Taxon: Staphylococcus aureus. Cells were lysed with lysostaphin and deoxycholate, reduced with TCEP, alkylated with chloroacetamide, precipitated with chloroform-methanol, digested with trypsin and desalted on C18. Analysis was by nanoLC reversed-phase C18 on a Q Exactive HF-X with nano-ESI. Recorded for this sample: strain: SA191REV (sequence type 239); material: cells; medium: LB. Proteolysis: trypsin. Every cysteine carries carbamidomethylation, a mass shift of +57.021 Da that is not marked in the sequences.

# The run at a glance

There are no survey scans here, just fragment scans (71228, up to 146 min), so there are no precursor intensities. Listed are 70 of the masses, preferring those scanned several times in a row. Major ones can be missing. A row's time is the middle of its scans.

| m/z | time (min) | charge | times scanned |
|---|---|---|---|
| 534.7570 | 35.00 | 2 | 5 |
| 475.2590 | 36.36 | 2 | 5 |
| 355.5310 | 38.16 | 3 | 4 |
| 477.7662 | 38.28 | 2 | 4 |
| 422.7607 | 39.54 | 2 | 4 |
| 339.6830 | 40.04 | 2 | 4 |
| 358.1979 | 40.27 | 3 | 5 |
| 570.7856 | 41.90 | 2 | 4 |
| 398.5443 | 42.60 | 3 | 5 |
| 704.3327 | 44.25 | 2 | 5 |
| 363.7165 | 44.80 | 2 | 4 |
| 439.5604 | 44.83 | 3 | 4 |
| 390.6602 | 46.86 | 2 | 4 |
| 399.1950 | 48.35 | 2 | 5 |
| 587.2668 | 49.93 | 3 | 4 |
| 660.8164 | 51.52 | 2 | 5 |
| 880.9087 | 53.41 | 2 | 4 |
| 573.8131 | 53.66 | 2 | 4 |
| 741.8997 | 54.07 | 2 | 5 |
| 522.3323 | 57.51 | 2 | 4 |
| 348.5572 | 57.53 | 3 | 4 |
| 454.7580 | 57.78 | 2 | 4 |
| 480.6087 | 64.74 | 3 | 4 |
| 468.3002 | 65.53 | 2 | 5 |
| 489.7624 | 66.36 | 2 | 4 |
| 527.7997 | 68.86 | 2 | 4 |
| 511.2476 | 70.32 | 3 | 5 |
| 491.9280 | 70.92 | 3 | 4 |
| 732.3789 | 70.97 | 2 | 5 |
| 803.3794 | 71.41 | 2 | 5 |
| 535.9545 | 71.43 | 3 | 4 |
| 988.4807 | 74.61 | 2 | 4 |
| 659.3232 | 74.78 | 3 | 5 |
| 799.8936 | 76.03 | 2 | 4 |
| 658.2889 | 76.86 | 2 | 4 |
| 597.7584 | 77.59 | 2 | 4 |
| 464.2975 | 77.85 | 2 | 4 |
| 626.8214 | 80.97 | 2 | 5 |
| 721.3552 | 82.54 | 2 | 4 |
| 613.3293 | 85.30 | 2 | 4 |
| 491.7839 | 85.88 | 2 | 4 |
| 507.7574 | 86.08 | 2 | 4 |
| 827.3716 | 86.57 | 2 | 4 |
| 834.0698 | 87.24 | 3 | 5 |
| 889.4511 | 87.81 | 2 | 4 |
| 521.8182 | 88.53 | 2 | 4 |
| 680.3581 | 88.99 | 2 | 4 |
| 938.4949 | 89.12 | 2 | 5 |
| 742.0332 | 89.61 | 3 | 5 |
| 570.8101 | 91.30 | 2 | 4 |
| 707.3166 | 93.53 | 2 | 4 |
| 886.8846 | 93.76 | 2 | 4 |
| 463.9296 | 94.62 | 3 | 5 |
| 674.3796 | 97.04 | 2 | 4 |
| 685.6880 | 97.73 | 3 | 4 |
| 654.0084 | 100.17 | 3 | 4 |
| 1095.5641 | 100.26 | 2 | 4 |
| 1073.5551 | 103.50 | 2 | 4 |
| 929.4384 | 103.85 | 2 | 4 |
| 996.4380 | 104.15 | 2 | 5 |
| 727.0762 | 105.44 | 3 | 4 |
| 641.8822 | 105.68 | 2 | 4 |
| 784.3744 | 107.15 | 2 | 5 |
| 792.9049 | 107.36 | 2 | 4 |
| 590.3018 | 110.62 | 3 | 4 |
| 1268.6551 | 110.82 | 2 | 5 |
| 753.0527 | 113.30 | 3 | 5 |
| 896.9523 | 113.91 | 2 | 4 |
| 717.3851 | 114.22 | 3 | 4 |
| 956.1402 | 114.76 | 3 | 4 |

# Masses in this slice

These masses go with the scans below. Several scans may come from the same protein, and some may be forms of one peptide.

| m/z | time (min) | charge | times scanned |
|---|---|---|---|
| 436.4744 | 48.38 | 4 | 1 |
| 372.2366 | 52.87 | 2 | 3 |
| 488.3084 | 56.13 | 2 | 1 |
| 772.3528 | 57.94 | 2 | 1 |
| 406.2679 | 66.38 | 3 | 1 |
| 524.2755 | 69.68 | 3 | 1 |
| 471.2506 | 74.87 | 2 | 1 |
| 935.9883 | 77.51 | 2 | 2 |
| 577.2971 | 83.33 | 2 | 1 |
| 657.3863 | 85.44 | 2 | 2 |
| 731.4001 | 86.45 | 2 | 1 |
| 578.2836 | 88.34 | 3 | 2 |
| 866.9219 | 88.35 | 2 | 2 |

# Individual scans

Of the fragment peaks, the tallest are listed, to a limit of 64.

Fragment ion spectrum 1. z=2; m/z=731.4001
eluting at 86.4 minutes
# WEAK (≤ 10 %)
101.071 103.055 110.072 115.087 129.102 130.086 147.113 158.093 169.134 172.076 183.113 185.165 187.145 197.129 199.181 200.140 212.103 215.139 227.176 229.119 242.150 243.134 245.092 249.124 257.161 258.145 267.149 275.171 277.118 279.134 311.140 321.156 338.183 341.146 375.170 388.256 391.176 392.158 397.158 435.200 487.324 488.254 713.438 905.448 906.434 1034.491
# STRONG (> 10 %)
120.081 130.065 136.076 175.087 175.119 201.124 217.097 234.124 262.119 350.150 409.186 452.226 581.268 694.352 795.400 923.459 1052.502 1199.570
First choice: LDSNGELFVVIQK, fairly confident, 85%
From: Class I SAM-dependent methyltransferase (G0X02_09770, A0A6G4IWH3)
Annotated peaks:
101.071 Q immonium
120.081 F immonium
129.102 y_1-H2O
130.086 y_1-NH3
147.113 y_1
201.124 a_2
229.119 b_2
257.161 y_2-H2O
258.145 y_2-NH3
275.171 y_2
388.256 y_3
487.324 y_4
Looks chimeric with: NFFEQTLENYR (2+, m/z 730.84): y_1 175.119, b_2 262.119, y_2 338.183, b_3 409.186, y_3 452.226, y_4 581.268, y_5 694.352, y_6 795.400, y_7 923.459, y_8 1052.502, y_9 1199.570

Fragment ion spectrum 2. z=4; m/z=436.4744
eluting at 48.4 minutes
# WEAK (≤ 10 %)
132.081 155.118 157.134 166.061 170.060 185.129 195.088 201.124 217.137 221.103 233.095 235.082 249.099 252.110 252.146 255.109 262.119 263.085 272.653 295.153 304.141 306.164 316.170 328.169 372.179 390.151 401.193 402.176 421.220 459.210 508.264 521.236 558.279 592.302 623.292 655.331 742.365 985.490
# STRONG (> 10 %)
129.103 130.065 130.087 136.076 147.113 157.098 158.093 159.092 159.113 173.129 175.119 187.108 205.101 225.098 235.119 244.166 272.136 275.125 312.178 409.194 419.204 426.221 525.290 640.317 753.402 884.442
First choice: VSPHHSITMLDVNHR, confident, 99%
From: Class I SAM-dependent methyltransferase (G0X02_09770, A0A6G4IWH3)
Annotated peaks:
158.093 y_1-NH3
159.113 a_2
173.129 SI-CO internal
175.119 y_1
187.108 b_2
201.124 SI internal
205.101 y_3-NH3++
225.098 HS internal
233.095 TM internal
235.119 PH internal
252.110 NH internal
275.125 HH internal
295.153 y_2-NH3
312.178 y_2
372.179 PHH internal
409.194 y_3-NH3
421.220 b_4
426.221 y_3
459.210 SPHH internal
508.264 y_4-NH3
525.290 y_4
558.279 b_5
623.292 y_5-NH3
640.317 y_5
753.402 y_6
884.442 y_7
985.490 y_8

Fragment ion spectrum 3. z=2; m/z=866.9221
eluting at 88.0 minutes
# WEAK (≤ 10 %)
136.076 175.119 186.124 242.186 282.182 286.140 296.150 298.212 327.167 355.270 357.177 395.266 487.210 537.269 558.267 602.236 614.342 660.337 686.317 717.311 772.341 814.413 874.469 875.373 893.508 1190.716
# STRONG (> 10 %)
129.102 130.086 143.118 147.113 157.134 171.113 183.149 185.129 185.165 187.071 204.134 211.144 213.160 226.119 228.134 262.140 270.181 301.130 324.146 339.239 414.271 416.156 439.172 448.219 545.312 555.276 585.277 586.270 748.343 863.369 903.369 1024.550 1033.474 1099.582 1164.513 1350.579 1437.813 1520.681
First choice: VIGIGEMGLDYHWDK, confident, 99%
From: Deoxyribonuclease YcfH (ycfH, A0A8G2M9R9)
Annotated peaks:
129.102 y_1-H2O
130.086 y_1-NH3
136.076 Y immonium
147.113 y_1
185.165 a_2
213.160 b_2
228.134 GIG internal
242.186 a_3
262.140 y_2
270.181 b_3
286.140 GLD internal
357.177 GIGE internal
416.156 DYH internal
439.172 HWD internal
448.219 y_3
487.210 YHW internal
585.277 y_4
602.236 DYHW internal
748.343 y_5
863.369 y_6
1033.474 y_8
1164.513 y_9
1350.579 y_11
1520.681 y_13

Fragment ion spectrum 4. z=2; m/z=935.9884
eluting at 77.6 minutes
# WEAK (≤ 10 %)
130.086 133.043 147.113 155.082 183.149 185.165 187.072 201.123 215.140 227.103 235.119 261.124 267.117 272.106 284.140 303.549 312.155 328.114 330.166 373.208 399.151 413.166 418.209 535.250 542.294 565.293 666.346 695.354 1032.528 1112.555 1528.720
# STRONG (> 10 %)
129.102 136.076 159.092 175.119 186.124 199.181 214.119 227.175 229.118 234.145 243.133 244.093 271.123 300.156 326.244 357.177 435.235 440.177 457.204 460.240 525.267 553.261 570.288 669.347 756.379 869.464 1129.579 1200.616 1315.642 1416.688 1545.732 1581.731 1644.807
First choice: LLVETDAPYLSPHPYR, confident, 99%
From: Deoxyribonuclease YcfH (ycfH, A0A8G2M9R9)
Annotated peaks:
136.076 Y immonium
175.119 y_1
187.072 DA internal
199.181 a_2
201.123 LS internal
227.175 b_2
229.118 VE internal
235.119 PH internal
261.124 PY internal
312.155 VET-H2O internal
326.244 b_3
330.166 VET internal
418.209 y_3-NH3
435.235 y_3
565.293 y_9++
669.347 y_5
695.354 PYLSPH internal
756.379 y_6
869.464 y_7
1032.528 y_8
1112.555 y_9-NH3
1129.579 y_9
1200.616 y_10
1315.642 y_11
1416.688 y_12
1528.720 y_13-NH3
1545.732 y_13
1644.807 y_14

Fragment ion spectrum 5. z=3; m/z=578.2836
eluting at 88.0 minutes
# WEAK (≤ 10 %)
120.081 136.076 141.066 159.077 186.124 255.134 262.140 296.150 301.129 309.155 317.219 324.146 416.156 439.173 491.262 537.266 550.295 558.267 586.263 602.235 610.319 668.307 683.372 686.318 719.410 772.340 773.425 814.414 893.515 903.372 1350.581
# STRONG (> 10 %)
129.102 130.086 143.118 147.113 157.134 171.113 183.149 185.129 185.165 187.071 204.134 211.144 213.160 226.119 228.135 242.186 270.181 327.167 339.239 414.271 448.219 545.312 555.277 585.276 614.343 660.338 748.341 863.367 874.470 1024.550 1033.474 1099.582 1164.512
The same neutral mass as scan 3, in a different charge state and at about the same time. The peaks in common include that scan's y_2, y_3, y_4, y_5, y_6, y_8, y_9 and y_11.
First choice: VIGIGEMGLDYHWDK, confident, 99%
From: Deoxyribonuclease YcfH (ycfH, A0A8G2M9R9)
Annotated peaks:
129.102 y_1-H2O
130.086 y_1-NH3
136.076 Y immonium
147.113 y_1
185.165 a_2
213.160 b_2
228.135 GIG internal
242.186 a_3
262.140 y_2
270.181 b_3
416.156 DYH internal
439.173 HWD internal
448.219 y_3
585.276 y_4
602.235 DYHW internal
748.341 y_5
863.367 y_6
1033.474 y_8
1164.512 y_9
1350.581 y_11
Looks chimeric with: ALLPLKPQTIDMPIGK (3+, m/z 579.01): b_2 185.129, y_2 204.134, y_3 317.219, y_4 414.271, y_5 545.312, y_6 660.338, y_7 773.425, y_8 874.470, y_10 1099.582

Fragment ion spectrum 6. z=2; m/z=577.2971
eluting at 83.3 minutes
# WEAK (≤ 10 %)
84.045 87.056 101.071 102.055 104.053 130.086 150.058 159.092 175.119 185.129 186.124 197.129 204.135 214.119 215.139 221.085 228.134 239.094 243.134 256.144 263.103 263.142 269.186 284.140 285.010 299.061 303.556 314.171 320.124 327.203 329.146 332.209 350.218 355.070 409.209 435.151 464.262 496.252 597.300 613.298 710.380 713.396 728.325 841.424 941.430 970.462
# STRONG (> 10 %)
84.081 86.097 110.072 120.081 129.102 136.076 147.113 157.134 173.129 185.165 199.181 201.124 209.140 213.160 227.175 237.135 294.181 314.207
First choice: VINVDGFDFK, confident, 99%
From: DUF1108 family protein (A0A0C6DXB0)
Annotated peaks:
84.081 K-NH3 immonium
86.097 L/I immonium
87.056 N immonium
120.081 F immonium
129.102 y_1-H2O
130.086 y_1-NH3
147.113 y_1
185.165 a_2
213.160 b_2
294.181 y_2
320.124 DGF internal
327.203 b_3
329.146 NVD internal
409.209 y_3
435.151 DGFD internal
613.298 y_5
728.325 y_6
941.430 y_8

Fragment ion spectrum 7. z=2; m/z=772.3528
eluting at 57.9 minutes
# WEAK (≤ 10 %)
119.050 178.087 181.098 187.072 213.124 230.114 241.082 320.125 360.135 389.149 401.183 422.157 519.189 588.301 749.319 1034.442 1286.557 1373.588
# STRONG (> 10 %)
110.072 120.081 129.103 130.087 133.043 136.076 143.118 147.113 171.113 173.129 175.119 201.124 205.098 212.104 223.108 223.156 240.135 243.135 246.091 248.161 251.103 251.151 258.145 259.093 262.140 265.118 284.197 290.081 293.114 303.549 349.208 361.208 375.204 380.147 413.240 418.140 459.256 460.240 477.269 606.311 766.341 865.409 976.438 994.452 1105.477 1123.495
First choice: GLSYEEVCEQTTK, confident, 99%
From: Deoxyribonuclease YcfH (ycfH, A0A8G2M9R9)
Annotated peaks:
129.103 y_1-H2O
130.087 y_1-NH3
133.043 C(cam) immonium
136.076 Y immonium
143.118 a_2
147.113 y_1
171.113 b_2
173.129 LS-CO internal
201.124 LS internal
212.104 QT-H2O internal
223.108 SY-CO internal
230.114 QT internal
240.135 b_3-H2O
241.082 EE-H2O internal
248.161 y_2
251.103 SY internal
258.145 b_3
259.093 EE internal
265.118 YE-CO internal
290.081 CE internal
293.114 YE internal
349.208 y_3
380.147 SYE internal
389.149 EVC internal
418.140 CEQ internal
422.157 YEE internal
459.256 y_4-H2O
460.240 y_4-NH3
477.269 y_4
519.189 CEQT internal
588.301 y_5-H2O
606.311 y_5
749.319 y_6-NH3
766.341 y_6
865.409 y_7
976.438 y_8-H2O
994.452 y_8
1105.477 y_9-H2O
1123.495 y_9
1286.557 y_10
1373.588 y_11

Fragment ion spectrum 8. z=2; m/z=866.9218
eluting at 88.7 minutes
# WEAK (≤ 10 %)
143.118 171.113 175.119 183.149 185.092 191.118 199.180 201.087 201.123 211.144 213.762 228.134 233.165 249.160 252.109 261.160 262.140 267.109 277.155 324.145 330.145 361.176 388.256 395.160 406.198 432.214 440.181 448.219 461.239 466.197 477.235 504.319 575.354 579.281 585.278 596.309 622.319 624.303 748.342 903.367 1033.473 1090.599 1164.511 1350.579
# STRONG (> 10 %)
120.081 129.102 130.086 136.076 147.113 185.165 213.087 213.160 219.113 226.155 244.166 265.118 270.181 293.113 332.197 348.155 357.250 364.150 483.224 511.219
The same neutral mass as scan 5, at another charge. Shared peaks include that scan's y_1, y_2, y_3, y_4, y_5, y_8, y_9 and y_11.
First choice: VIGIGEMGLDYHWDK, confident, 99%
From: Deoxyribonuclease YcfH (ycfH, A0A8G2M9R9)
Annotated peaks:
129.102 y_1-H2O
130.086 y_1-NH3
136.076 Y immonium
147.113 y_1
185.165 a_2
213.160 b_2
262.140 y_2
270.181 b_3
448.219 y_3
585.278 y_4
748.342 y_5
1033.473 y_8
1164.511 y_9
1350.579 y_11

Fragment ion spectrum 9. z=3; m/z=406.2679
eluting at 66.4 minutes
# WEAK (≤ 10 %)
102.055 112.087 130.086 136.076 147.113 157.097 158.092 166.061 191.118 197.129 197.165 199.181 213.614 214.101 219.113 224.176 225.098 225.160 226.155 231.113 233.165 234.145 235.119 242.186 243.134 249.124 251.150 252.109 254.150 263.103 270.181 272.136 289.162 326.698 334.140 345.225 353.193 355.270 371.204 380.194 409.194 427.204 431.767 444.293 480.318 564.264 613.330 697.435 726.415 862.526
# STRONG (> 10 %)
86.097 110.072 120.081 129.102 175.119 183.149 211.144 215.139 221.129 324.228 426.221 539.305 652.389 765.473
First choice: LKLPIIIHNR, confident, 98%
From: Deoxyribonuclease YcfH (ycfH, A0A8G2M9R9)
Annotated peaks:
86.097 L/I immonium
110.072 H immonium
112.087 R-NH3 immonium
158.092 y_1-NH3
175.119 y_1
183.149 LP-CO internal
211.144 LP internal
213.614 y_3++
224.176 b_2-H2O
225.160 b_2-NH3
242.186 b_2
251.150 IH internal
252.109 HN internal
272.136 y_2-NH3
289.162 y_2
324.228 LPI internal
326.698 y_5++
355.270 b_3
409.194 y_3-NH3
426.221 y_3
431.767 y_7++
539.305 y_4
652.389 y_5
765.473 y_6
862.526 y_7

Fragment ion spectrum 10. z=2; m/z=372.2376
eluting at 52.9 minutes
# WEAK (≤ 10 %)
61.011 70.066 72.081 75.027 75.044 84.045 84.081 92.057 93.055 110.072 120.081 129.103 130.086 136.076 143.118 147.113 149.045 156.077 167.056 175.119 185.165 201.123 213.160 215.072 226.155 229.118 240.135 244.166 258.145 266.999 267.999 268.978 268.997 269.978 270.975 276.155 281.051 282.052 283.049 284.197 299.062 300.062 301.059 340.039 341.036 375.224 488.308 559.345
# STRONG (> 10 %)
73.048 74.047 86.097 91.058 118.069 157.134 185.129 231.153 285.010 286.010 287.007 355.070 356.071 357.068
First choice: ALALVEK, fairly confident, 85%; or AIALVEK, doubtful, 10%
The I/L forms fit the peaks equally well.
From: Class I SAM-dependent methyltransferase (G0X02_09770, A0A6G4IWH3)
Annotated peaks (top candidate):
72.081 V immonium
84.045 E-H2O immonium
84.081 K-NH3 immonium
86.097 L/I immonium
129.103 y_1-H2O
130.086 y_1-NH3
147.113 y_1
157.134 a_2
185.129 b_2
258.145 y_2-H2O
276.155 y_2
375.224 y_3
488.308 y_4
559.345 y_5

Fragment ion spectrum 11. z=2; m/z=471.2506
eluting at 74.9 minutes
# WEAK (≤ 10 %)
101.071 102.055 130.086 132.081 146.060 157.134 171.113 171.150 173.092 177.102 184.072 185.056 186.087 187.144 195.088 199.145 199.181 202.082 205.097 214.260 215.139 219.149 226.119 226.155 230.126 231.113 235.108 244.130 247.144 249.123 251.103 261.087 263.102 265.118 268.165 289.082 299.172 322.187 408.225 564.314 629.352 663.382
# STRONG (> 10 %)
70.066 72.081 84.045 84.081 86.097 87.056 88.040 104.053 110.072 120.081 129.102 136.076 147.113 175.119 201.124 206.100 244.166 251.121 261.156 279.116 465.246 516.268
First choice: MFVVGFNK, confident, 99%
From: Deoxyribonuclease YcfH (ycfH, A0A8G2M9R9)
Annotated peaks:
72.081 V immonium
84.081 K-NH3 immonium
87.056 N immonium
104.053 M immonium
120.081 F immonium
129.102 y_1-H2O
130.086 y_1-NH3
147.113 y_1
244.130 y_2-NH3
251.121 a_2
261.156 y_2
279.116 b_2
408.225 y_3
465.246 y_4
516.268 b_5-H2O
564.314 y_5
663.382 y_6

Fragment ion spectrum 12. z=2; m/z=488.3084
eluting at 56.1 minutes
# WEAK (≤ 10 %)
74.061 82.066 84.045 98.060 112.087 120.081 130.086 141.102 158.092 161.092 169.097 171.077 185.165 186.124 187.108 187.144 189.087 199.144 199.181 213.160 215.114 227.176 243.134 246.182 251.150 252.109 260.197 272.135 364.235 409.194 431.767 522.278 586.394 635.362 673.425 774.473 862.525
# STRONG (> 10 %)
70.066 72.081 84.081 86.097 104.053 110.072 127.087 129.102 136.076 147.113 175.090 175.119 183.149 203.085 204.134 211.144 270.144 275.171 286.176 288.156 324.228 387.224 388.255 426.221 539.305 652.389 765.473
Against scan 9, the neutral mass is about 241.18 Da lighter. The peaks in common include scan 9's y_1, y_3, y_4, y_5, y_6, y_7 and y_7++.
First choice: LPIIIHNR, confident, 99%
From: Deoxyribonuclease YcfH (ycfH, A0A8G2M9R9)
Annotated peaks:
70.066 P immonium
86.097 L/I immonium
110.072 H immonium
112.087 R-NH3 immonium
158.092 y_1-NH3
175.119 y_1
183.149 a_2
199.181 II-CO internal
211.144 b_2
227.176 II internal
251.150 IH internal
252.109 HN internal
272.135 y_2-NH3
324.228 b_3
364.235 IIH internal
409.194 y_3-NH3
426.221 y_3
431.767 y_7++
522.278 y_4-NH3
539.305 y_4
635.362 y_5-NH3
652.389 y_5
765.473 y_6
862.525 y_7
Looks chimeric with: AMTSVVIAGK (2+, m/z 488.78): y_1 147.113, b_2 203.085, y_2 204.134, y_3 275.171, y_4 388.255, y_6 586.394, y_7 673.425, y_8 774.473

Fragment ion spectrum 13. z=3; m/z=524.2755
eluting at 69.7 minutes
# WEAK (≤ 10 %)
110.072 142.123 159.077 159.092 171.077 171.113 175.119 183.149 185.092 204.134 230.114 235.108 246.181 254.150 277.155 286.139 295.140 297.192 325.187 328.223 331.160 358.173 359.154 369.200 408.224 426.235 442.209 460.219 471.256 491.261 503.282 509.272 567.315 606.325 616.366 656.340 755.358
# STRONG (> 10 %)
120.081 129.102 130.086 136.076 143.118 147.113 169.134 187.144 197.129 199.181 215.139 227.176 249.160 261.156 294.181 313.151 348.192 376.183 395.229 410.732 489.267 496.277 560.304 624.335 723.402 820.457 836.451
First choice: EAGVDRMFVVGFNK with an M+2 precursor, tentative, 55%; or TGYSNSRLSGQTLGK with an M+2 precursor, doubtful, 10%
The evidence is split between these peptides.
From: Deoxyribonuclease YcfH (ycfH, A0A8G2M9R9), if the peptide is right
Annotated peaks (top candidate):
120.081 F immonium
129.102 y_1-H2O
130.086 y_1-NH3
147.113 y_1
230.114 a_3
261.156 y_2
408.224 y_3

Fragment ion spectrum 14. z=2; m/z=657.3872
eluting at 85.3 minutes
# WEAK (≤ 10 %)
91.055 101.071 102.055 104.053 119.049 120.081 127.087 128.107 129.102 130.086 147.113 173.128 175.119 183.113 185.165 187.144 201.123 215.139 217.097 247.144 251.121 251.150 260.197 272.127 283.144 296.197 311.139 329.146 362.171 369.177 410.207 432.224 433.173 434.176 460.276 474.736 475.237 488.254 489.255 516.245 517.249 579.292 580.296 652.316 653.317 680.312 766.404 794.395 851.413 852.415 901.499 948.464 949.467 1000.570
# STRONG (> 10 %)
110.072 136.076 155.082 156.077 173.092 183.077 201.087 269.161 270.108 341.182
First choice: VTLVAEQIAELK, fairly confident, 90%
From: Deoxyribonuclease YcfH (ycfH, A0A8G2M9R9)
Annotated peaks:
101.071 Q immonium
102.055 E immonium
129.102 y_1-H2O
130.086 y_1-NH3
147.113 y_1
173.128 a_2
183.113 b_2-H2O
201.123 b_2
260.197 y_2
296.197 b_3-H2O
460.276 y_4
901.499 y_8
1000.570 y_9

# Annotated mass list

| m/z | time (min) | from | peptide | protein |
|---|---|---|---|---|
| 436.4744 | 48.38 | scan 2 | VSPHHSITMLDVNHR | Class I SAM-dependent methyltransferase (A0A6G4IWH3) |
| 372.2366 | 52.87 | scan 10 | ALALVEK | Class I SAM-dependent methyltransferase (A0A6G4IWH3) |
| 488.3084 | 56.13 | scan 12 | LPIIIHNR | ycfH |
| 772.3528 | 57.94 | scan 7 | GLSYEEVCEQTTK | ycfH |
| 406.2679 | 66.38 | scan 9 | LKLPIIIHNR | ycfH |
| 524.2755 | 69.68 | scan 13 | EAGVDRMFVVGFNK with an M+2 precursor (uncertain) | ycfH, if the peptide is right |
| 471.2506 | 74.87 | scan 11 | MFVVGFNK | ycfH |
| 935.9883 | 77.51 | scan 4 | LLVETDAPYLSPHPYR | ycfH |
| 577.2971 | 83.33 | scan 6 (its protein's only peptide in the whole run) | VINVDGFDFK | DUF1108 family protein (A0A0C6DXB0) (rests on one peptide) |
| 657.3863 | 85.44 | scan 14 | VTLVAEQIAELK | ycfH |
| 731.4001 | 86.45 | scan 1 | LDSNGELFVVIQK | Class I SAM-dependent methyltransferase (A0A6G4IWH3) |
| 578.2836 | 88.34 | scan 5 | VIGIGEMGLDYHWDK | ycfH |
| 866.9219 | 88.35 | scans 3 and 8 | VIGIGEMGLDYHWDK | ycfH |

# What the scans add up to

- Scans 1, 2 and 10: 3 peptides of Class I SAM-dependent methyltransferase (G0X02_09770, A0A6G4IWH3). These scans cover residues 81-102 and 155-167 of its 202 residues.
- Scans 3, 4, 5, 7, 8, 9, 11, 12 and 14: 7 peptides of Deoxyribonuclease YcfH (ycfH, A0A8G2M9R9). These scans cover residues 33-40, 87-101, 121-130, 199-214 and 223-247 of its 257 residues. Scan 13 may belong here too.